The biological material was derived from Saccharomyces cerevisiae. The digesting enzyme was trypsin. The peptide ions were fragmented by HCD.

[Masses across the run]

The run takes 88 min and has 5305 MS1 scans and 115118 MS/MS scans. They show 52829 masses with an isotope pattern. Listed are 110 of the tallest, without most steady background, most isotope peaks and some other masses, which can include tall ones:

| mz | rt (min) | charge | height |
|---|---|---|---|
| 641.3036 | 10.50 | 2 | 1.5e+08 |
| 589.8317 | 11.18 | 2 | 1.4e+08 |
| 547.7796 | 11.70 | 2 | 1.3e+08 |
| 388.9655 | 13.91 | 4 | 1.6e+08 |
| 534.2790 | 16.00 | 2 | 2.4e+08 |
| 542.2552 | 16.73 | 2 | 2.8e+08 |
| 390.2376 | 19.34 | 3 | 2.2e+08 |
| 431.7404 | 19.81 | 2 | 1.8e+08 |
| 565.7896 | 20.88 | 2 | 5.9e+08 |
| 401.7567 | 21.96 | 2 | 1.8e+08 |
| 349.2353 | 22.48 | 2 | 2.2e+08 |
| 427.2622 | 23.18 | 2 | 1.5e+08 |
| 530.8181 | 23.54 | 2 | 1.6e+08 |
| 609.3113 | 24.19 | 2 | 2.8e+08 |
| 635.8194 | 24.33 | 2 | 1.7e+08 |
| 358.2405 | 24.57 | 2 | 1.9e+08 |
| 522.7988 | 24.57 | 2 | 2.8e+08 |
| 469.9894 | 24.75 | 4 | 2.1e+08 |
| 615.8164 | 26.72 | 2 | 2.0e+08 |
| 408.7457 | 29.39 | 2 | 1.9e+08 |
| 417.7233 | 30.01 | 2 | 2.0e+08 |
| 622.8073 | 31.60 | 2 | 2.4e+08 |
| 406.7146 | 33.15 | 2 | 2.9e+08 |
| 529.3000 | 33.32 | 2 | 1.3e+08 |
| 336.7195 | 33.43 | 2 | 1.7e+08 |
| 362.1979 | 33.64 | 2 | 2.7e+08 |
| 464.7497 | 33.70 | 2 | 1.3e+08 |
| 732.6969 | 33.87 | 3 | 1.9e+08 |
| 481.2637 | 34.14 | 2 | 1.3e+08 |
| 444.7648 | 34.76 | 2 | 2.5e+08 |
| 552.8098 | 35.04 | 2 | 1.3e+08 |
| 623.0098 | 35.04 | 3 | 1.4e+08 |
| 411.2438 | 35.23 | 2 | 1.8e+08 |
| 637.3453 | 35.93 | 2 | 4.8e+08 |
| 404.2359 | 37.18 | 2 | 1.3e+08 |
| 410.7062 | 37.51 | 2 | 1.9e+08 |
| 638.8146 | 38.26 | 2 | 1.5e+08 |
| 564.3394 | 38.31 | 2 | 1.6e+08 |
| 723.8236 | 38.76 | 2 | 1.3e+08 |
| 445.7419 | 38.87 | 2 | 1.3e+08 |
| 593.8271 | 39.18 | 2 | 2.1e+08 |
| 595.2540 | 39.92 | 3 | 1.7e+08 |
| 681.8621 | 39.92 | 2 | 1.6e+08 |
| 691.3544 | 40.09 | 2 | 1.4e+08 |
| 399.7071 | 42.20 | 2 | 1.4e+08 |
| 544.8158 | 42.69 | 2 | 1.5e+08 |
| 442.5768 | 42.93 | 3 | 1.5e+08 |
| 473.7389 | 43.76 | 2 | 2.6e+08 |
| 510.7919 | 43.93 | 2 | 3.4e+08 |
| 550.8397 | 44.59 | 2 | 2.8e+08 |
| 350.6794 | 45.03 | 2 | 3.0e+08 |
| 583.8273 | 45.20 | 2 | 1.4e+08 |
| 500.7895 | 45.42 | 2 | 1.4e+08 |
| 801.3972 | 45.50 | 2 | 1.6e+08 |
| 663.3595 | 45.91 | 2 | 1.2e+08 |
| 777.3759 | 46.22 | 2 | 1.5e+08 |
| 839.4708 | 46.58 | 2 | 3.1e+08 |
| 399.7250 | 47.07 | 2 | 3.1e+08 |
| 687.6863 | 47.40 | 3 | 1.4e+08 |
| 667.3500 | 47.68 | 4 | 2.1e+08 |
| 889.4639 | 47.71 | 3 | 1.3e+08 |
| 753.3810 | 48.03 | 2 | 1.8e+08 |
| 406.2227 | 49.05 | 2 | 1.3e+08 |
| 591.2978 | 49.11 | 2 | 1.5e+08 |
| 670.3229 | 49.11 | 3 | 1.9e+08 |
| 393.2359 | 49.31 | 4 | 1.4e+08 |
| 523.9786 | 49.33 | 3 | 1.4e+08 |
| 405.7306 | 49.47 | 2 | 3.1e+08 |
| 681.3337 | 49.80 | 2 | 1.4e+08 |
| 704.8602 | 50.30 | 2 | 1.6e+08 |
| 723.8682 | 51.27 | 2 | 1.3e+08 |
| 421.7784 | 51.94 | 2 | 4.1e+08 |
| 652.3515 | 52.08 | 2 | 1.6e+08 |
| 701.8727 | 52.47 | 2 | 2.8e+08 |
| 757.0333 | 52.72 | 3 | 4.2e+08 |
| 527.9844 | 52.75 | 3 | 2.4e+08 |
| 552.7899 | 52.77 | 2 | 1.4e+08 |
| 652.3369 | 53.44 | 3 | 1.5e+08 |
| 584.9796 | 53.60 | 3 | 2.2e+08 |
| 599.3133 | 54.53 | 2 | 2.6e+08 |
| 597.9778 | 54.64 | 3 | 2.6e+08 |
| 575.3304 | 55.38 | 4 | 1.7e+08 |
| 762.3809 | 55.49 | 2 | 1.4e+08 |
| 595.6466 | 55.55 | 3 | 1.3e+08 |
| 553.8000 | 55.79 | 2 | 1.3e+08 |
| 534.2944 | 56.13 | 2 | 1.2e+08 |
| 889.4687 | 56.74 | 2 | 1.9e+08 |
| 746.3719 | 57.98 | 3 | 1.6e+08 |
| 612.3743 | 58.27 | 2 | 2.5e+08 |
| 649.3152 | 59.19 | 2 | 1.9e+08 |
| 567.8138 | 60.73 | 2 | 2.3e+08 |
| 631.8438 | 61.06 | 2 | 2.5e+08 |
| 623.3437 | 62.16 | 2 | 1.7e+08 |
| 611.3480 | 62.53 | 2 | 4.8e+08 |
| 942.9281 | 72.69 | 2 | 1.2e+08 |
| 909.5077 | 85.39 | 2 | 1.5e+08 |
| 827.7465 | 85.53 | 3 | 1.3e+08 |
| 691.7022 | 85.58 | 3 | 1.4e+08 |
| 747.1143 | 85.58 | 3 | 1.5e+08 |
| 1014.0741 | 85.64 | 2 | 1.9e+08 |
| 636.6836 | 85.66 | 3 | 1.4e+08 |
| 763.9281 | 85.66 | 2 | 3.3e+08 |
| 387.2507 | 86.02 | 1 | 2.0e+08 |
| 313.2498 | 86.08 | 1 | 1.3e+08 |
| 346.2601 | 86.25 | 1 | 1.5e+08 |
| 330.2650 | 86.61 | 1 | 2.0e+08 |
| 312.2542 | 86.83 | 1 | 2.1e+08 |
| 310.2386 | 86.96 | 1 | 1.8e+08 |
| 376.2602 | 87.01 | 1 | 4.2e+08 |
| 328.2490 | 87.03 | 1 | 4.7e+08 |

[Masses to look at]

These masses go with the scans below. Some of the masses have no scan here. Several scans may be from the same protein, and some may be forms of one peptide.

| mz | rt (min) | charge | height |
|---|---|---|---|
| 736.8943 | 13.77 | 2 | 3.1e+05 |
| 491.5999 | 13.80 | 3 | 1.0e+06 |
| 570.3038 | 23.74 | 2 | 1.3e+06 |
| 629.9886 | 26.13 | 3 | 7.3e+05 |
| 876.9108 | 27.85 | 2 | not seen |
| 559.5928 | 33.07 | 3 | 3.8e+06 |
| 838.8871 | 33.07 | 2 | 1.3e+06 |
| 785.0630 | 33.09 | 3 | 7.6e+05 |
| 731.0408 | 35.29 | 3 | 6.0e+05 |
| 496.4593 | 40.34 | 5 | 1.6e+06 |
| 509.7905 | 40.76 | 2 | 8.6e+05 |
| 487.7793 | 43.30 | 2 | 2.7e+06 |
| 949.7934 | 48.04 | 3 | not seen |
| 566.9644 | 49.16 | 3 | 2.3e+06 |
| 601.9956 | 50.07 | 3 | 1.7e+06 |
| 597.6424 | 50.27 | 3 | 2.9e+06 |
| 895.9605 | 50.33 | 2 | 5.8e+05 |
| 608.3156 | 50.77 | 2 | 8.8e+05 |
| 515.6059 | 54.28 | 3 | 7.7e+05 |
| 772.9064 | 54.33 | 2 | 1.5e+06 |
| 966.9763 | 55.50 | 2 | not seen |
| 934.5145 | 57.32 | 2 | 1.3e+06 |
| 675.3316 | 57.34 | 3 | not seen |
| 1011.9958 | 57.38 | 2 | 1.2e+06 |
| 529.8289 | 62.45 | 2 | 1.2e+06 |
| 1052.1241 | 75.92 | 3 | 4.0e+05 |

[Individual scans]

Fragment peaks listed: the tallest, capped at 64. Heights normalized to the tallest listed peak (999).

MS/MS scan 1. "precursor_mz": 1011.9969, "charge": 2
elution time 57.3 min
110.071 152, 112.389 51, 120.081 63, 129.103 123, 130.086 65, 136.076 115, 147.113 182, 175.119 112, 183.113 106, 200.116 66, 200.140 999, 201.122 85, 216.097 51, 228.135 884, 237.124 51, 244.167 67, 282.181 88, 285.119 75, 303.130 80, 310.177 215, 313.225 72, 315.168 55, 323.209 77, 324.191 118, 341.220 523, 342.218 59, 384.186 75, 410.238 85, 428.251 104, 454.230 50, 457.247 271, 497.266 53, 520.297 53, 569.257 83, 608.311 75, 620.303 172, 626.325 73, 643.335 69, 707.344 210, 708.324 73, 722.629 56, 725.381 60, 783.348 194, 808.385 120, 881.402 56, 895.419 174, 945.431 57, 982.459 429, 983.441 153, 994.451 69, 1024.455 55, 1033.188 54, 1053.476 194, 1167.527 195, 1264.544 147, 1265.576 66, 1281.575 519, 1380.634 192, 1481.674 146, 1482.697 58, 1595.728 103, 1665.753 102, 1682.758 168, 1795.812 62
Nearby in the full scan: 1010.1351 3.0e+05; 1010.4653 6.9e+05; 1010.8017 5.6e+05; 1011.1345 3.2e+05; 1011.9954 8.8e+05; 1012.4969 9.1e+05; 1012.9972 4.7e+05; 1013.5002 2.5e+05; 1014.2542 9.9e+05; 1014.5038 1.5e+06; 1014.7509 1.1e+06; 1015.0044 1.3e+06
Sequence: NLLSNTVNNASSTSYFYK
Conf.: firm
Could also be: nothing close
From: Mitochondrial division protein 1 (MDV1, P47025)
Fragment ions:
y1: 147.113
y2: 310.177
y3: 457.247
y4: 620.303
y5: 707.344
y6: 808.385
y7: 895.419
y8: 982.459
y9: 1053.476
y10: 1167.527
y11: 1281.575
y12: 1380.634
y13: 1481.674
y14: 1595.728
y15: 1682.758
b2: 228.135
b3: 341.220
b4: 428.251
b6: 643.335
y1-H2O: 129.103
y1-NH3: 130.086
y11-NH3: 1264.544
y15-NH3: 1665.753
b3-H2O: 323.209
b3-NH3: 324.191
b4-H2O: 410.238
b6-NH3: 626.325
b7-NH3: 725.381
a2: 200.140
a3: 313.225
internal LS-H2O: 183.113
internal LS: 201.122
internal NT: 216.097
internal SNT-H2O: 285.119
internal SNT: 303.130
internal LSN: 315.168
imm(F): 120.081
imm(Y): 136.076

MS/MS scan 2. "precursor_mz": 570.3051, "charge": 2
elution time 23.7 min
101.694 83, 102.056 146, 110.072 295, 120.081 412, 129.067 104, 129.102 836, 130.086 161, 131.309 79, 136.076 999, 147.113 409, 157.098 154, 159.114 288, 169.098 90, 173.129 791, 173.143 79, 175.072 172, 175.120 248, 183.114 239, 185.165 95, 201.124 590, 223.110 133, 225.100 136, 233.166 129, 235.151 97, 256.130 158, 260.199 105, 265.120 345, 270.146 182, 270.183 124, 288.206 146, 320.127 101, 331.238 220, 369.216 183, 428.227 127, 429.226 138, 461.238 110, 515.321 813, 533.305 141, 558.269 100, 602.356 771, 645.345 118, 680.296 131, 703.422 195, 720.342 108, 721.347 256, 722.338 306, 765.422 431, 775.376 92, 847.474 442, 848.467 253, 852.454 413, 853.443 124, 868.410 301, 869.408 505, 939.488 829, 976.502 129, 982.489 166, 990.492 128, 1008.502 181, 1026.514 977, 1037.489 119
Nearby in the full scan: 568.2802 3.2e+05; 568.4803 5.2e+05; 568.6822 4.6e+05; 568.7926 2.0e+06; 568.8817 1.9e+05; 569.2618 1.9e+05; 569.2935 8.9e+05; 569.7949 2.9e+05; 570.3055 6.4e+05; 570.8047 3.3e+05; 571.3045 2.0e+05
Sequence: ISSSYSPSALK
Conf.: firm
Could also be: nothing close
From: Mitochondrial division protein 1 (MDV1, P47025)
Fragment ions:
y1: 147.113
y2: 260.199
y3: 331.238
y5: 515.321
y6: 602.356
y7: 765.422
y8: 852.454
y9: 939.488
y10: 1026.514
b2: 201.124
b7: 722.338
y1-H2O: 129.102
y1-NH3: 130.086
y9-H2O^2: 461.238
y10-H2O: 1008.502
b2-H2O: 183.114
b3-H2O: 270.146
a2: 173.129
internal SS: 175.072
internal PSA: 256.130
internal PSAL: 369.216
imm(Y): 136.076

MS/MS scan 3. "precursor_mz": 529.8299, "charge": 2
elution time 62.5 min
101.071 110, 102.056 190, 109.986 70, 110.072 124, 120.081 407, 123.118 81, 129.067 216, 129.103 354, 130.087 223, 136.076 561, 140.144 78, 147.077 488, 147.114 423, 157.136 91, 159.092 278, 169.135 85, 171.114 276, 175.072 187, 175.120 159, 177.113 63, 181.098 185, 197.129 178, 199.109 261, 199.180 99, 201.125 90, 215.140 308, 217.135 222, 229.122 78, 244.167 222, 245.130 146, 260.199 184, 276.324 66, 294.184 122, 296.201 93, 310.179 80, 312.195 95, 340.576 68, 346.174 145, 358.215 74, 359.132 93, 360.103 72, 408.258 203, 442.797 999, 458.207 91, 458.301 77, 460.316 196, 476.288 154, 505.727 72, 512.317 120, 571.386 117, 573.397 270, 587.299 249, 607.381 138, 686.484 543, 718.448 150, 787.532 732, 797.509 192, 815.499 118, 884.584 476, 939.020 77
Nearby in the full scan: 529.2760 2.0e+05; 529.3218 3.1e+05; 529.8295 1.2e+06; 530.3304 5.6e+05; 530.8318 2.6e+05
Sequence: SSPTIISLLK
Conf.: firm
Could also be: nothing close
From: Protein arginine methyltransferase NDUFAF7 homolog, mitochondrial (YKL162C, P36052)
Fragment ions:
y1: 147.114
y2: 260.199
y4: 460.316
y5: 573.397
y6: 686.484
y7: 787.532
y8: 884.584
y8^2: 442.797
b2: 175.072
y1-H2O: 129.103
y1-NH3: 130.087
a2: 147.077
internal PTI-H2O: 294.184
internal PTI: 312.195

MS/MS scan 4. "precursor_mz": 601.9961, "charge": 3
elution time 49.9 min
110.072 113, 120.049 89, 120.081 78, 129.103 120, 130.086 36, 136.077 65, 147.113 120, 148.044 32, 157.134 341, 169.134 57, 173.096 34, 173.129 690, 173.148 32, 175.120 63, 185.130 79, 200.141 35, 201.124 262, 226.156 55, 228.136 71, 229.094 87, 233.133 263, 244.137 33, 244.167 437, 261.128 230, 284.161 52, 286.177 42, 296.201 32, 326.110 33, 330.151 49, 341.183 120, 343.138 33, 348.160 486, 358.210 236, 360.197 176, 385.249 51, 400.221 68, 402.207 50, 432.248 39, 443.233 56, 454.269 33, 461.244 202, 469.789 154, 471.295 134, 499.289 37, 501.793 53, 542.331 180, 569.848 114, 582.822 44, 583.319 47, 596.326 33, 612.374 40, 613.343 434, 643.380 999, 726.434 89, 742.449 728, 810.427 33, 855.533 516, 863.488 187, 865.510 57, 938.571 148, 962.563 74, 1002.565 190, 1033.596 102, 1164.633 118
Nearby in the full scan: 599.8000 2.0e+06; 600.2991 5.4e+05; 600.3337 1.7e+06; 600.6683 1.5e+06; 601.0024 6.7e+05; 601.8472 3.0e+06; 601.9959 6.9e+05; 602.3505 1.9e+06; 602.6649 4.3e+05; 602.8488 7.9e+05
Sequence: AINNNIMAVHIPNNLR
Conf.: firm
Could also be: nothing close
From: Ribosome assembly protein RSM22, mitochondrial (RSM22, P36056)
Fragment ions:
y1: 175.120
y5: 613.343
y6: 726.434
y7: 863.488
y7^2: 432.248
y8: 962.563
y9: 1033.596
y10: 1164.633
y10^2: 582.822
y14^2: 810.427
b2: 185.130
b11^2: 596.326
a2: 157.134
imm(H): 110.072
y10^2 13C: 583.319

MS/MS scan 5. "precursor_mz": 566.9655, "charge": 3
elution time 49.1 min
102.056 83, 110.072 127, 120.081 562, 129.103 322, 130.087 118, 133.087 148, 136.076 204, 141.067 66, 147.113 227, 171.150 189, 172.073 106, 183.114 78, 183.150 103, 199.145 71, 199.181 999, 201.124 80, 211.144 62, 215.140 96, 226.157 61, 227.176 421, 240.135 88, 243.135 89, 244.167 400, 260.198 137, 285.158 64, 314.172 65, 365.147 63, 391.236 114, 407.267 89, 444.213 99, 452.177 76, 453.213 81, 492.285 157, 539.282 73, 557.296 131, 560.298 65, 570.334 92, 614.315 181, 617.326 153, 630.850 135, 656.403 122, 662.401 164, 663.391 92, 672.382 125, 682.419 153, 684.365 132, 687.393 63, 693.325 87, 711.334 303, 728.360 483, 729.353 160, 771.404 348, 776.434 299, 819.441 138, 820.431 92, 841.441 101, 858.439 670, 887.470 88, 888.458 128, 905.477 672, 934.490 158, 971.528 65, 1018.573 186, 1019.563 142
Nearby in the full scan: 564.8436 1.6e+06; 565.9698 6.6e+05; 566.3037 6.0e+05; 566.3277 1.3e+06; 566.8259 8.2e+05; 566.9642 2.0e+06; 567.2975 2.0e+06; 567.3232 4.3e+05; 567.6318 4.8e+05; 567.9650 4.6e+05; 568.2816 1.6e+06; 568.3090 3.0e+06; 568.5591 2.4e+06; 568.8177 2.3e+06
Sequence: KDAELGNISSNYFLK
Conf.: firm
Could also be: nothing close
From: Ribosome assembly protein RSM22, mitochondrial (RSM22, P36056)
Fragment ions:
y1: 147.113
y2: 260.198
y3: 407.267
y4: 570.334
y5: 684.365
y6: 771.404
y7: 858.439
y8: 971.528
b4: 444.213
b5: 557.296
b6: 614.315
b7: 728.360
b8: 841.441
y1-H2O: 129.103
y1-NH3: 130.087
b5-H2O: 539.282
b7-NH3: 711.334
internal LGN: 285.158
internal AEL: 314.172
internal SNY: 365.147
internal SSNY: 452.177
imm(E): 102.056
imm(F): 120.081
imm(Y): 136.076

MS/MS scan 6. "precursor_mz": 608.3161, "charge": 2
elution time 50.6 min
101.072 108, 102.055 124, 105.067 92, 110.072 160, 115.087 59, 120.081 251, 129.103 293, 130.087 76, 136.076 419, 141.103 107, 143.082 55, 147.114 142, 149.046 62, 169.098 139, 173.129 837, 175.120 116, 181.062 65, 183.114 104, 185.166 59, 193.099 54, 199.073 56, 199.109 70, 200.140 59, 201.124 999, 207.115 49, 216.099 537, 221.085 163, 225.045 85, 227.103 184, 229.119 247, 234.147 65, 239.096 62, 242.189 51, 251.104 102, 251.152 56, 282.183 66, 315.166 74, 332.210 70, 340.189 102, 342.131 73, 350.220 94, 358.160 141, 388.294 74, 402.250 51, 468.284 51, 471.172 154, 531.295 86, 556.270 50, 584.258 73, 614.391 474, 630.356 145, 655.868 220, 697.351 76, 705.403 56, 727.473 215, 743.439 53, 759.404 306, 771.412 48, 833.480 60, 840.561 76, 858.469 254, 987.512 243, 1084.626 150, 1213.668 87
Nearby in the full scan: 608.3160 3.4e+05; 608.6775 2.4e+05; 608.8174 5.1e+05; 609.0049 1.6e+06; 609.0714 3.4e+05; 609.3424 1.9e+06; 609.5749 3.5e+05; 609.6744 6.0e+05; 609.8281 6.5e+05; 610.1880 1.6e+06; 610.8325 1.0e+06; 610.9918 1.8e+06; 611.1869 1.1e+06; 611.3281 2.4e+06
Sequence: DIEVEVENLR
Conf.: firm
Could also be: nothing close
From: Mitochondrial division protein 1 (MDV1, P47025)
Fragment ions:
y1: 175.120
y3: 402.250
y4: 531.295
y5: 630.356
y6: 759.404
y7: 858.469
y8: 987.512
b2: 229.119
b3: 358.160
a2: 201.124
imm(E): 102.055
Apparently also in the isolation window: SLSQVPEDEILPELKK [z=3] - y1 147.114, y3 388.294, y5 614.391, y6 727.473, y7 840.561, y9 1084.626, y10 1213.668

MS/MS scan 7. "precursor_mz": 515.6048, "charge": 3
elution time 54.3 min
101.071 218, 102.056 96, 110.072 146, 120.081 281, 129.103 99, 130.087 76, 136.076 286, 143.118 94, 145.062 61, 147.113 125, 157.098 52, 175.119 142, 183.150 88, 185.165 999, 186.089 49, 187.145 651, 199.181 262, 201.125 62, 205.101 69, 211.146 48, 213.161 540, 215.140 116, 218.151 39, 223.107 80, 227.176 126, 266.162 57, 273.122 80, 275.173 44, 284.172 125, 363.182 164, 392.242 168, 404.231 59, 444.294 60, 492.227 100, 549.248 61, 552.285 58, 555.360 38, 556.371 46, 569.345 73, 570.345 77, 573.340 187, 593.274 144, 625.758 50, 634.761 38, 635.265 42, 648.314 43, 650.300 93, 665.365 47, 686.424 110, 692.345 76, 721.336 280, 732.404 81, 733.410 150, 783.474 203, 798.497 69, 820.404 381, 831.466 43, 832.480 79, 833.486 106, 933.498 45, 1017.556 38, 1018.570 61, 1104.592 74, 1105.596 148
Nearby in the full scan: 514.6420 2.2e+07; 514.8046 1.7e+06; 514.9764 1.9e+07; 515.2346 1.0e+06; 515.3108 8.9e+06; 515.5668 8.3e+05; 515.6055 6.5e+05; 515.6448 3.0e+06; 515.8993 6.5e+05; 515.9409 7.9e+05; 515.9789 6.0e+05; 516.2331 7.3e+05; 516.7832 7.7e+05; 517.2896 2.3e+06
Sequence: TLSTTASAFLNYQK
Conf.: good
Could also be: nothing close
From: Mitochondrial division protein 1 (MDV1, P47025)
Fragment ions:
y1: 147.113
y2: 275.173
y4: 552.285
y5: 665.365
b2: 215.140
y1-H2O: 129.103
y1-NH3: 130.087
a2: 187.145
imm(Q): 101.071
imm(F): 120.081
imm(Y): 136.076

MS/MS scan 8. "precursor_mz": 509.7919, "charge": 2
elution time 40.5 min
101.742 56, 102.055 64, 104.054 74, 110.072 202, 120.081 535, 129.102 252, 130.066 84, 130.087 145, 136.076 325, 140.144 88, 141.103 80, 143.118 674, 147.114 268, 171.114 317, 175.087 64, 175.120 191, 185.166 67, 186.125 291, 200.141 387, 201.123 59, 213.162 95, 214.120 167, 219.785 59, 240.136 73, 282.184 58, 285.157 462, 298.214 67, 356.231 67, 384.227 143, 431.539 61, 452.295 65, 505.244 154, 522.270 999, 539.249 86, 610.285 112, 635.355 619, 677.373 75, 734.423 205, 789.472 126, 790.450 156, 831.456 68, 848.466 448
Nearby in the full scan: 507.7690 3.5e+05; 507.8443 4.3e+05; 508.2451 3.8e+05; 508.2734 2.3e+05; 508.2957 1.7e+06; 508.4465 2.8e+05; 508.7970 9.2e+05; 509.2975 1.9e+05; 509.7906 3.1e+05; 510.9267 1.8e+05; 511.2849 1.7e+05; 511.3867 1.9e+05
Sequence: GINVLPSYR
Conf.: firm
Could also be: nothing close
From: Ribosome assembly protein RSM22, mitochondrial (RSM22, P36056)
Fragment ions:
y1: 175.120
y4: 522.270
y5: 635.355
y6: 734.423
y7: 848.466
b2: 171.114
b3: 285.157
b4: 384.227
y4-NH3: 505.244
a2: 143.118
a4: 356.231
internal VL-CO: 185.166
internal NV-CO: 186.125
internal VL: 213.162
internal NV: 214.120
imm(Y): 136.076

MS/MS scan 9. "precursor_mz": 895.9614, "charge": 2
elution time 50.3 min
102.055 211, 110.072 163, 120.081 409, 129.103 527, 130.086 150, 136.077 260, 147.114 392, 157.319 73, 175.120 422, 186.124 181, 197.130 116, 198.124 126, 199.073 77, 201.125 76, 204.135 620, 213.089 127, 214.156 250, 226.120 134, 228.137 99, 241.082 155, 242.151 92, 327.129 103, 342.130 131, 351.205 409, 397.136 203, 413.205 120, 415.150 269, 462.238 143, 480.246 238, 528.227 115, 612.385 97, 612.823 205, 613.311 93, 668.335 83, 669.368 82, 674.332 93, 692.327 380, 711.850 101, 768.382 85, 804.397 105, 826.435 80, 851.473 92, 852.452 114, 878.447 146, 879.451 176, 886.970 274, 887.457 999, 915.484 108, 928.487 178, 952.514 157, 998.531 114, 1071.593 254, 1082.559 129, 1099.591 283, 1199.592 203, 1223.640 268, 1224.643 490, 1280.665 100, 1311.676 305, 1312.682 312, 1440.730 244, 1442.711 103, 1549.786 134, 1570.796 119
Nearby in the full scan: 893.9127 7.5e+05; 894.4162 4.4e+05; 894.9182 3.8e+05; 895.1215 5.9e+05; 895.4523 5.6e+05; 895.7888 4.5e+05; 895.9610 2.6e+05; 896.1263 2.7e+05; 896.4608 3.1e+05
Sequence: QITLRPENFPDEFGK
Conf.: firm
Could also be: nothing close
From: Ribosome assembly protein RSM22, mitochondrial (RSM22, P36056)
Fragment ions:
y1: 147.114
y2: 204.135
y3: 351.205
y4: 480.246
y6: 692.327
y13: 1549.786
b2: 242.151
b5: 612.385
b8: 952.514
b9: 1099.591
b11: 1311.676
b12: 1440.730
y1-H2O: 129.103
y1-NH3: 130.086
y2-H2O: 186.124
y4-H2O: 462.238
b9-NH3: 1082.559
b12-H2O^2: 711.850
a2: 214.156
a9: 1071.593
parent-NH3^2: 887.457
internal PD: 213.089
internal PDE: 342.130
imm(E): 102.055
imm(F): 120.081
b11 13C: 1312.682

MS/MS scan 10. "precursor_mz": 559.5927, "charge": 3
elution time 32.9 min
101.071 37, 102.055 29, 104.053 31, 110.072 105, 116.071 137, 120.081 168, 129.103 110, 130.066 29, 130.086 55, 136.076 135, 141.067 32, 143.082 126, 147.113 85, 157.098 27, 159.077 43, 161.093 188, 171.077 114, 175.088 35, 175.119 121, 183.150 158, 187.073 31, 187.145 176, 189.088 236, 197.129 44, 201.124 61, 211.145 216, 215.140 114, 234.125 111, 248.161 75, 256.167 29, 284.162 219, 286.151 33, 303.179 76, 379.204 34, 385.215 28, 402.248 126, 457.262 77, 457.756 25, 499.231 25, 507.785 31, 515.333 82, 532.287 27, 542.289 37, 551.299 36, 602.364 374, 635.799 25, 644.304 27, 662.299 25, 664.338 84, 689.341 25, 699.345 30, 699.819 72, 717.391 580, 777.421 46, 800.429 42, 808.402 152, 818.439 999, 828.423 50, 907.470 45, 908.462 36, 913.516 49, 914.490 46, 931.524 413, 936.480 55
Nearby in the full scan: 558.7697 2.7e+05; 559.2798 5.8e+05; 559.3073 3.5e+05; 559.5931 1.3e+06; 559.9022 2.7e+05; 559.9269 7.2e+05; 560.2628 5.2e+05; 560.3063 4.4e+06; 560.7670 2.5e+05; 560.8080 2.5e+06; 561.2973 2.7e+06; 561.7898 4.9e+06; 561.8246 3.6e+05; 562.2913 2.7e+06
Sequence: NFQEDEHIGEVMTK
Conf.: firm
Could also be: nothing close
From: Ribosome assembly protein RSM22, mitochondrial (RSM22, P36056)
Fragment ions:
y1: 147.113
y2: 248.161
y3: 379.204
y6: 664.338
y7: 777.421
y8: 914.490
y11^2: 644.304
y1-H2O: 129.103
y1-NH3: 130.086
y2-NH3^2: 116.071
y11-NH3^2: 635.799
y12-NH3^2: 699.819
a2: 234.125
imm(Q): 101.071
imm(E): 102.055
imm(M): 104.053
imm(H): 110.072
imm(F): 120.081

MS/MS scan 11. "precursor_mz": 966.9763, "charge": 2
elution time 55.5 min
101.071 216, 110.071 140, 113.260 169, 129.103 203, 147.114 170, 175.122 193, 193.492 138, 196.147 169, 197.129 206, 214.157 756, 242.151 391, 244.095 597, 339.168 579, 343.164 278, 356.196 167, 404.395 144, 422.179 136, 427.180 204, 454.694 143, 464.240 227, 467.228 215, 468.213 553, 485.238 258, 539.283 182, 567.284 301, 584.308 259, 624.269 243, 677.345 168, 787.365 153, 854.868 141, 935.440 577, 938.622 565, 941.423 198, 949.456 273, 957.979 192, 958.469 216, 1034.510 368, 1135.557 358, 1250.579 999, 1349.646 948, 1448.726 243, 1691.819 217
Sequence: QLNEVVDTVEENVSTEK
Conf.: firm
Could also be: nothing close
From: Ribosome assembly protein RSM22, mitochondrial (RSM22, P36056)
Fragment ions:
y1: 147.114
y4: 464.240
y6: 677.345
y8: 935.440
y9: 1034.510
y10: 1135.557
y11: 1250.579
y12: 1349.646
y13: 1448.726
y15: 1691.819
b2: 242.151
b3: 356.196
b4: 485.238
b5: 584.308
y1-H2O: 129.103
b3-NH3: 339.168
b4-H2O: 467.228
b4-NH3: 468.213
b5-NH3: 567.284
a1: 101.071
a2: 214.157
parent-H2O^2: 957.979
parent-NH3^2: 958.469
internal NE: 244.095
internal NEV: 343.164

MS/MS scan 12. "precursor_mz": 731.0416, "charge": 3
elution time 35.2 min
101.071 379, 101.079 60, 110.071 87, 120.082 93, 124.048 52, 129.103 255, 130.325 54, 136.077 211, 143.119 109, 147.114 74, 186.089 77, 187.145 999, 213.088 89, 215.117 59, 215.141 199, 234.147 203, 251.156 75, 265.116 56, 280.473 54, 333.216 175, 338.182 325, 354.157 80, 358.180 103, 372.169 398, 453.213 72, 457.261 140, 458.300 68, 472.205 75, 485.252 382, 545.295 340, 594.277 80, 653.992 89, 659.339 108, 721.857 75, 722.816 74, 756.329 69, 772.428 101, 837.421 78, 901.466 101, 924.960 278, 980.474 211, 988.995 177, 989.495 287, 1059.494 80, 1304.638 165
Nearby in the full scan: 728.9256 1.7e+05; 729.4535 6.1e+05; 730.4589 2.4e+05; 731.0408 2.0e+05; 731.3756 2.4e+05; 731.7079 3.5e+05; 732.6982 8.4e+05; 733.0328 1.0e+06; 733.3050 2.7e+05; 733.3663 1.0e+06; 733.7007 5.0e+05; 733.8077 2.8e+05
Sequence: TLQGQSYRDQLELNPDVSK
Conf.: firm
Could also be: nothing close
From: Ribosome assembly protein RSM22, mitochondrial (RSM22, P36056)
Fragment ions:
y1: 147.114
y2: 234.147
y3: 333.216
y5: 545.295
y6: 659.339
y7: 772.428
y8: 901.466
y16^2: 924.960
y17^2: 988.995
b2: 215.141
y1-H2O: 129.103
y17-NH3^2: 980.474
a2: 187.145
internal QG: 186.089
internal PD: 213.088
imm(Q): 101.071
imm(Y): 136.077
y17^2 13C: 989.495

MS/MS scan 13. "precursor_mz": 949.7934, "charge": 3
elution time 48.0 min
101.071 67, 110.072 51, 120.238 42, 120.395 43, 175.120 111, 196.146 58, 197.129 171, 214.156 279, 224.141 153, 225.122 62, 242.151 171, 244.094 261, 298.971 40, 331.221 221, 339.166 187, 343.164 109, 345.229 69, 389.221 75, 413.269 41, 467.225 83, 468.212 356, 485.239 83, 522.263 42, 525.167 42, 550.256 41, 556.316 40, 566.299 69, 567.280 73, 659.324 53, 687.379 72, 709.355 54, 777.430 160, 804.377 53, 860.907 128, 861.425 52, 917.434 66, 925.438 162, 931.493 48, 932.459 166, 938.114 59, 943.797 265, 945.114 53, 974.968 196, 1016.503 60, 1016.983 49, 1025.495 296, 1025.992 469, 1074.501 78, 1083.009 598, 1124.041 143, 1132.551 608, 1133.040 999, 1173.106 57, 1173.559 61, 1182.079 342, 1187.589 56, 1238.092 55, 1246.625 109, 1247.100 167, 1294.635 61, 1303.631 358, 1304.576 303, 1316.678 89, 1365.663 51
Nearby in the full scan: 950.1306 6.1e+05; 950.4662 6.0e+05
Sequence: QLNEVVDTVEENVSTEKEQETDRR
Conf.: good
Could also be: nothing close
From: Ribosome assembly protein RSM22, mitochondrial (RSM22, P36056)
Fragment ions:
y1: 175.120
y2: 331.221
y7^2: 467.225
y14^2: 860.907
y15^2: 925.438
y16^2: 974.968
y17^2: 1025.495
y18^2: 1083.009
y19^2: 1132.551
y20^2: 1182.079
y22^2: 1303.631
b2: 242.151
b4: 485.239
y5-NH3: 659.324
y8-H2O^2: 522.263
y9-NH3: 1173.559
y17-H2O^2: 1016.503
y17-NH3^2: 1016.983
y18-NH3^2: 1074.501
y19-NH3^2: 1124.041
y21-NH3^2: 1238.092
y22-H2O^2: 1294.635
b2-H2O: 224.141
b2-NH3: 225.122
b3-NH3: 339.166
b4-NH3: 468.212
b5-H2O: 566.299
b5-NH3: 567.280
a1: 101.071
a2: 214.156
parent-H2O^3: 943.797
internal NE: 244.094
internal NEV: 343.164
y17^2 13C: 1025.992

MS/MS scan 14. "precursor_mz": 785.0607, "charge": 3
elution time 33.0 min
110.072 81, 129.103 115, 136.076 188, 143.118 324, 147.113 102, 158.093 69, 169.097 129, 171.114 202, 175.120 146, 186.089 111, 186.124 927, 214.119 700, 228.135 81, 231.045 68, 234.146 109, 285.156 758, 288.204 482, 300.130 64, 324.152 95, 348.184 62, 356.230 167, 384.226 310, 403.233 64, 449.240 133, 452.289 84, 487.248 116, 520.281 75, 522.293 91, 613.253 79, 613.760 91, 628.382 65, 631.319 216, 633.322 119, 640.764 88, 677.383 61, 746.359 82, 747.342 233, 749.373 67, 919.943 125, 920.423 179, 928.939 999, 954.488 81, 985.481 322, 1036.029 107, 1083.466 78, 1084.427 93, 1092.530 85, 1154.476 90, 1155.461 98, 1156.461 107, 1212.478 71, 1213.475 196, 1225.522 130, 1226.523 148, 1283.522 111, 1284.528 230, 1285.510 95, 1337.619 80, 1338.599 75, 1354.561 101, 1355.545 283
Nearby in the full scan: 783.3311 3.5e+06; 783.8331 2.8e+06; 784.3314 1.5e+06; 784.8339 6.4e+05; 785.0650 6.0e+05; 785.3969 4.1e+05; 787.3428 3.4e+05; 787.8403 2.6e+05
Relative to scan 8, the neutral mass is about 1334.59 Da heavier. Shared peaks include scan 8's b2, b3 and b4.
Sequence: GINVLPSYRDETASTTQATNSK
Conf.: good
Could also be: nothing close
From: Ribosome assembly protein RSM22, mitochondrial (RSM22, P36056)
Fragment ions:
y1: 147.113
y2: 234.146
y3: 348.184
y4: 449.240
y5: 520.281
y7: 749.373
y17^2: 928.939
y18^2: 985.481
b2: 171.114
b3: 285.156
b4: 384.226
y1-H2O: 129.103
y9-NH3: 920.423
y11-NH3: 1092.530
y14-H2O^2: 746.359
y17-H2O^2: 919.943
a2: 143.118
a4: 356.230
imm(Y): 136.076

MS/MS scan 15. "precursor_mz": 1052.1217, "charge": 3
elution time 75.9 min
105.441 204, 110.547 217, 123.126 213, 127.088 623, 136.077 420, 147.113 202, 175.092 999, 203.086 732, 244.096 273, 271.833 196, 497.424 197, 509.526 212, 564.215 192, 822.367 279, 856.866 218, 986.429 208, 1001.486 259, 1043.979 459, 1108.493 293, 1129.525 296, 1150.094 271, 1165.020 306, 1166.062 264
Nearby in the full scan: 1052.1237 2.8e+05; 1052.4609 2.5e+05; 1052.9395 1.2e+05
Sequence: AMESYNELEDSLQFDDHQFSNFEVMK with an M+1 precursor
Conf.: tentative
Could also be: AMESYN[Deamidated]ELEDSLQFDDHQFSNFEVMK, speculative
From: Ribosome assembly protein RSM22, mitochondrial (RSM22, P36056)
Fragment ions (best match):
y1: 147.113
y8: 1001.486
y9: 1129.525
y13^2: 822.367
y16^2: 986.429
y17^2: 1043.979
y18^2: 1108.493
y19^2: 1165.020
b2: 203.086
b5-H2O: 564.215
a2: 175.092
internal NE: 244.096
imm(Y): 136.077

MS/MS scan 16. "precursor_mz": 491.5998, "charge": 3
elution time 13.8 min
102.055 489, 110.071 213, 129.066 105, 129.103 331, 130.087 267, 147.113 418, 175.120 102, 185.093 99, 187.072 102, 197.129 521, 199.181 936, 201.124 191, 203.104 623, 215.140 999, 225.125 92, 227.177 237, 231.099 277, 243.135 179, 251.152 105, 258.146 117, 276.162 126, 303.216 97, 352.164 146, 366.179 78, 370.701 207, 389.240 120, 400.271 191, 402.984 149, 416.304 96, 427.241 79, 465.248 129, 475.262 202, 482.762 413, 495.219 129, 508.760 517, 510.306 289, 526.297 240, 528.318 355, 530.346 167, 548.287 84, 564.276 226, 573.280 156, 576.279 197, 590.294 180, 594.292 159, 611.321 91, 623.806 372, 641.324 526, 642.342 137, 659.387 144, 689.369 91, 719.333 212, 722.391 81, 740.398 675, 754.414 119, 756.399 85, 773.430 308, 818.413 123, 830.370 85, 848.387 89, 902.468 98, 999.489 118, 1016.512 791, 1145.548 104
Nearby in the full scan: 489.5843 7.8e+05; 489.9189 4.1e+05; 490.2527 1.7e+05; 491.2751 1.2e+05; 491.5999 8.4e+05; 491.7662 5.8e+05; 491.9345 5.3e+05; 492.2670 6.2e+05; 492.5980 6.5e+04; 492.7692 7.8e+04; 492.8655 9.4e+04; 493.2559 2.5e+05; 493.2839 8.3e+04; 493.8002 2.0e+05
Sequence: LLTEGGENENLRK
Conf.: good
Could also be: nothing close
From: Mitochondrial division protein 1 (MDV1, P47025)
Fragment ions:
y1: 147.113
y2: 303.216
y3: 416.304
y4: 530.346
y5: 659.387
y6: 773.430
y7: 902.468
y9: 1016.512
y9^2: 508.760
y10: 1145.548
y10^2: 573.280
y11^2: 623.806
b2: 227.177
y1-H2O: 129.103
y1-NH3: 130.087
y6-NH3: 756.399
y9-NH3: 999.489
y10-H2O^2: 564.276
a2: 199.181
imm(E): 102.055

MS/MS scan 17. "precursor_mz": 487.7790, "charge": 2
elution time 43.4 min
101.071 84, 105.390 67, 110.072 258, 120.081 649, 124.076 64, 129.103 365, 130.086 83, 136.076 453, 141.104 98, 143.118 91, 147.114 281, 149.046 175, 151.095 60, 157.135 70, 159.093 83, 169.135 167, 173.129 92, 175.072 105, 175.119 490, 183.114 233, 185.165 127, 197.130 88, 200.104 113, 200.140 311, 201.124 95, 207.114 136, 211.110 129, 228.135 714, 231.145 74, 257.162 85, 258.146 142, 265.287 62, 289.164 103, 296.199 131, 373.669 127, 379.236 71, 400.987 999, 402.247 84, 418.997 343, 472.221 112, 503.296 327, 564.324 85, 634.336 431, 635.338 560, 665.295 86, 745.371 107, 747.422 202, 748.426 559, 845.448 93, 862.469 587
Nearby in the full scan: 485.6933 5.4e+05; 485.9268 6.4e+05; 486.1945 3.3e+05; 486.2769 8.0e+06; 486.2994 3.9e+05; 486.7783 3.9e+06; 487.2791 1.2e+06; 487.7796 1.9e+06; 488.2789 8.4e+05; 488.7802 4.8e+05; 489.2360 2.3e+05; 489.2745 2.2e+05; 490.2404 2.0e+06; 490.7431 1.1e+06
Sequence: INIMTNLR
Conf.: firm
Could also be: nothing close
From: Ribosome assembly protein RSM22, mitochondrial (RSM22, P36056)
Fragment ions:
y1: 175.119
y3: 402.247
y4: 503.296
y5: 634.336
y6: 747.422
b2: 228.135
b2-NH3: 211.110
a2: 200.140

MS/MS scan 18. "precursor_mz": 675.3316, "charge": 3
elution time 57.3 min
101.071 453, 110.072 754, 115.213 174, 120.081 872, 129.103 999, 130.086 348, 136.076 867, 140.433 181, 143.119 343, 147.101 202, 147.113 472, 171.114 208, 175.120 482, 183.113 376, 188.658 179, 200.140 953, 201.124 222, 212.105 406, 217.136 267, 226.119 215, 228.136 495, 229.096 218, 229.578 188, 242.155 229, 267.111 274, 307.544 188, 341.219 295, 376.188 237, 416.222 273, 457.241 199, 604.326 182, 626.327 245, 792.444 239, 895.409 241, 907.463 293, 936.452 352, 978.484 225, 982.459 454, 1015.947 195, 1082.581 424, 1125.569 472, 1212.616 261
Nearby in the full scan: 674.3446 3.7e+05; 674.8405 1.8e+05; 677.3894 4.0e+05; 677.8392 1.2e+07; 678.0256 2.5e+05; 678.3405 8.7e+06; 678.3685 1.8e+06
Sequence: NLLSNTVNNASSTSYFYK with an M+1 precursor
Conf.: tentative
Could also be: NLLSN[Deamidated]TVNNASSTSYFYK, speculative; NLLSNTVN[Deamidated]NASSTSYFYK, speculative; NLLSNTVNN[Deamidated]ASSTSYFYK, speculative
From: Mitochondrial division protein 1 (MDV1, P47025)
Fragment ions (best match):
y1: 147.113
y3: 457.241
y7: 895.409
y8: 982.459
b2: 228.136
b3: 341.219
y1-H2O: 129.103
y1-NH3: 130.086
a2: 200.140
imm(F): 120.081
imm(Y): 136.076

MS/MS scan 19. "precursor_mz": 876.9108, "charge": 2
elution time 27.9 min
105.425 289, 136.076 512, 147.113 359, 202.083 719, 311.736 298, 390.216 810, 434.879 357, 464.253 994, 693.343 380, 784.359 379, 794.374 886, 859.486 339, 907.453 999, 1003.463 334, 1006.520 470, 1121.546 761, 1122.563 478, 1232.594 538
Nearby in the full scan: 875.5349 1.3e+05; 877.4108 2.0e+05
Sequence: SNSNTQDVLTNN[Deamidated]GPYK
Conf.: good
Could also be: nothing close
From: Mitochondrial division protein 1 (MDV1, P47025)
Fragment ions:
y1: 147.113
y4: 464.253
y7: 794.374
y8: 907.453
y9: 1006.520
y10: 1121.546
b2: 202.083
y11-NH3: 1232.594
imm(Y): 136.076

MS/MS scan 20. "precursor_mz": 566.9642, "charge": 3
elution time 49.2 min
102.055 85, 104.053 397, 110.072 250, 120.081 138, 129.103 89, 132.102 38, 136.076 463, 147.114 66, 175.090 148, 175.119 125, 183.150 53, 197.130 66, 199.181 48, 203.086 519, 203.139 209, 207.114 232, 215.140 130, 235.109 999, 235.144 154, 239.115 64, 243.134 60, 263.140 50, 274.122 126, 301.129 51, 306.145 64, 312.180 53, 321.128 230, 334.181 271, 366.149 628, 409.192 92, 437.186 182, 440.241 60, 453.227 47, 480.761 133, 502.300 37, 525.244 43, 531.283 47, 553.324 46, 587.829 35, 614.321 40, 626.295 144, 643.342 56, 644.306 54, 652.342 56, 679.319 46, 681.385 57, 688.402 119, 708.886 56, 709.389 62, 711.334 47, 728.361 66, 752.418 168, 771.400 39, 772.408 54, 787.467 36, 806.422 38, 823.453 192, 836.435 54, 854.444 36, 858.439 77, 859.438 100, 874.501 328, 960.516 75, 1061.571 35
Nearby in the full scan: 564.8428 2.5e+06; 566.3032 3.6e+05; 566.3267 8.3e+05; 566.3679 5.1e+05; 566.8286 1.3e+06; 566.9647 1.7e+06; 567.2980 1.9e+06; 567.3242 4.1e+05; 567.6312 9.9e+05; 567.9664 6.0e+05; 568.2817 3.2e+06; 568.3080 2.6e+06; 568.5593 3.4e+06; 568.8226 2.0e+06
The same precursor as scan 5 and at about the same time. Shared peaks include that scan's b6, b7, y1, y6 and y7.
Sequence: KDAELGNISSNYFLK
Conf.: good
Could also be: nothing close
From: Ribosome assembly protein RSM22, mitochondrial (RSM22, P36056)
Fragment ions:
y1: 147.114
y6: 771.400
y7: 858.439
b6: 614.321
b7: 728.361
y1-H2O: 129.103
y5-NH3^2: 334.181
b7-NH3: 711.334
imm(E): 102.055
imm(F): 120.081
imm(Y): 136.076

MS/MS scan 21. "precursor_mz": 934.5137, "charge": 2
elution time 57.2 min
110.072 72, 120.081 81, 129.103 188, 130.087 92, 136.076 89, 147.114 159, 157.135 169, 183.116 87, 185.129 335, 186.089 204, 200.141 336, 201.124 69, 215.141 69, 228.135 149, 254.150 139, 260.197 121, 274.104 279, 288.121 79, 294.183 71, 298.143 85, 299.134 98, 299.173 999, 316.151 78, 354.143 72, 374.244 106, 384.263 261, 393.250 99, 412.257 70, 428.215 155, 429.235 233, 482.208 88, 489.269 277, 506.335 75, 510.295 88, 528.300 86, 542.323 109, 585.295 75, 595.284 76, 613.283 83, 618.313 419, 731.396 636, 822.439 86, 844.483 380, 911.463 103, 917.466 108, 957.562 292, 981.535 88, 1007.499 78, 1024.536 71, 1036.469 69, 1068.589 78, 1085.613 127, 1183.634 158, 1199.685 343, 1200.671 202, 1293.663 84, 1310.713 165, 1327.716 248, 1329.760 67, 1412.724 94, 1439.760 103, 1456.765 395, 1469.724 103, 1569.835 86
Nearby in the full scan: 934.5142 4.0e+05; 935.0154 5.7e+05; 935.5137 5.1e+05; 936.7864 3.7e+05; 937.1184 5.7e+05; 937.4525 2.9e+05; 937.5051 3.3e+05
Sequence: IANIEQNQLLLEDNLK
Conf.: firm
Could also be: nothing close
From: Mitochondrial division protein 1 (MDV1, P47025)
Fragment ions:
y1: 147.114
y2: 260.197
y3: 374.244
y4: 489.269
y5: 618.313
y6: 731.396
y7: 844.483
y8: 957.562
y9: 1085.613
y10: 1199.685
y11: 1327.716
y12: 1456.765
y13: 1569.835
b2: 185.129
b3: 299.173
b4: 412.257
b8: 911.463
b9: 1024.536
y1-H2O: 129.103
y1-NH3: 130.087
y9-NH3: 1068.589
y11-NH3: 1310.713
y12-NH3: 1439.760
a2: 157.135
a4: 384.263
internal AN: 186.089
internal NI-CO: 200.141
internal NI: 228.135
internal ANIE: 428.215

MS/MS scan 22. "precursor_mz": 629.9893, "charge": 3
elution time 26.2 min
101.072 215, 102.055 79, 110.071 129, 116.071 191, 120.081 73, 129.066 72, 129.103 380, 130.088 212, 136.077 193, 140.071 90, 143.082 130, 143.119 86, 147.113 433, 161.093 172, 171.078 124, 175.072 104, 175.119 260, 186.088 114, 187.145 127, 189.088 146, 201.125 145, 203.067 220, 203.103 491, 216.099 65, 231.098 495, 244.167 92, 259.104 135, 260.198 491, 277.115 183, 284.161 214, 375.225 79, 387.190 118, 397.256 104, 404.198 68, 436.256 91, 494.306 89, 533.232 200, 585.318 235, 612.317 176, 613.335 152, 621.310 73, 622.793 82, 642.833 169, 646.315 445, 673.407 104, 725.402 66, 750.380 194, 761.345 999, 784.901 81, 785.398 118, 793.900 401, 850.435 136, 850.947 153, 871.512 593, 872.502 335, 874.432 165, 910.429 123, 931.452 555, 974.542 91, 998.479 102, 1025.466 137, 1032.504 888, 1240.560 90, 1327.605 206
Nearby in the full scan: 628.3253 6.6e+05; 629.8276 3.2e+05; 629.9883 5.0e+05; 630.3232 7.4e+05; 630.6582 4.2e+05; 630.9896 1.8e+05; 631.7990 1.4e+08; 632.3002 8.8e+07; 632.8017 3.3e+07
Sequence: STLSSQN[Deamidated]GNRPQLEDIK
Conf.: firm
Could also be: nothing close
From: Protein arginine methyltransferase NDUFAF7 homolog, mitochondrial (YKL162C, P36052)
Fragment ions:
y1: 147.113
y2: 260.198
y3: 375.225
y10^2: 585.318
y11^2: 642.833
y13^2: 750.380
y14^2: 793.900
y15^2: 850.435
b2: 189.088
y1-H2O: 129.103
y1-NH3: 130.088
b2-H2O: 171.078
b3-H2O: 284.161
a2: 161.093
imm(Q): 101.072
imm(E): 102.055

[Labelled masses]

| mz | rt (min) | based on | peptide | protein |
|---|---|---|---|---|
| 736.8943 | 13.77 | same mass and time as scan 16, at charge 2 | LLTEGGENENLRK | MDV1 |
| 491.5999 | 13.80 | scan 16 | LLTEGGENENLRK | MDV1 |
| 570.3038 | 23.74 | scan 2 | ISSSYSPSALK | MDV1 |
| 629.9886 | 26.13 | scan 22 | STLSSQN[Deamidated]GNRPQLEDIK | YKL162C |
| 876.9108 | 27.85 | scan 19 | SNSNTQDVLTNN[Deamidated]GPYK | MDV1 |
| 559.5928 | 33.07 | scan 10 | NFQEDEHIGEVMTK | RSM22 |
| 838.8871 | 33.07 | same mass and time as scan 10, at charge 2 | NFQEDEHIGEVMTK | RSM22 |
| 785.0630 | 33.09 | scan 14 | GINVLPSYRDETASTTQATNSK | RSM22 |
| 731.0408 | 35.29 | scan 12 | TLQGQSYRDQLELNPDVSK | RSM22 |
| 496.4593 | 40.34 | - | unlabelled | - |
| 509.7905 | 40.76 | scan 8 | GINVLPSYR | RSM22 |
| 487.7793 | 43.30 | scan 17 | INIMTNLR | RSM22 |
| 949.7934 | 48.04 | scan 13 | QLNEVVDTVEENVSTEKEQETDRR | RSM22 |
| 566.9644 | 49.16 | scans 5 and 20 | KDAELGNISSNYFLK | RSM22 |
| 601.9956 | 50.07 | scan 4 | AINNNIMAVHIPNNLR | RSM22 |
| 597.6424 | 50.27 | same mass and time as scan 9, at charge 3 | QITLRPENFPDEFGK | RSM22 |
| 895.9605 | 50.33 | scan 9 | QITLRPENFPDEFGK | RSM22 |
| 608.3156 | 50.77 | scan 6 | DIEVEVENLR | MDV1 |
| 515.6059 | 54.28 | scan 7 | TLSTTASAFLNYQK | MDV1 |
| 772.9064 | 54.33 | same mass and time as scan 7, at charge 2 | TLSTTASAFLNYQK | MDV1 |
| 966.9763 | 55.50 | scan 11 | QLNEVVDTVEENVSTEK | RSM22 |
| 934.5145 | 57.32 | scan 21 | IANIEQNQLLLEDNLK | MDV1 |
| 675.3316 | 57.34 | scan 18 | NLLSNTVNNASSTSYFYK with an M+1 precursor (uncertain) | MDV1 |
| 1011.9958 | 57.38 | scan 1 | NLLSNTVNNASSTSYFYK | MDV1 |
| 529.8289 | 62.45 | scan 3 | SSPTIISLLK | YKL162C |
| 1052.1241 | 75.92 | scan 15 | AMESYNELEDSLQFDDHQFSNFEVMK with an M+1 precursor (uncertain) | RSM22 |

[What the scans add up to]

- Scans 1, 2, 6, 7, 16, 18, 19 and 21: 7 peptides of Mitochondrial division protein 1 (MDV1, P47025). These scans cover residues 13-60, 127-139, 217-227, 253-262 and 272-287 of its 714 residues.
- Scans 3 and 22: 2 peptides of Protein arginine methyltransferase NDUFAF7 homolog, mitochondrial (YKL162C, P36052). These scans cover residues 295-304 and 376-392 of its 402 residues.
- Scans 4, 5, 8, 9, 10, 11, 12, 13, 14, 15, 17 and 20: 11 peptides of Ribosome assembly protein RSM22, mitochondrial (RSM22, P36056). These scans cover residues 39-60, 68-102, 212-235, 238-251, 253-260, 325-339, 354-368 and 586-611 of its 628 residues.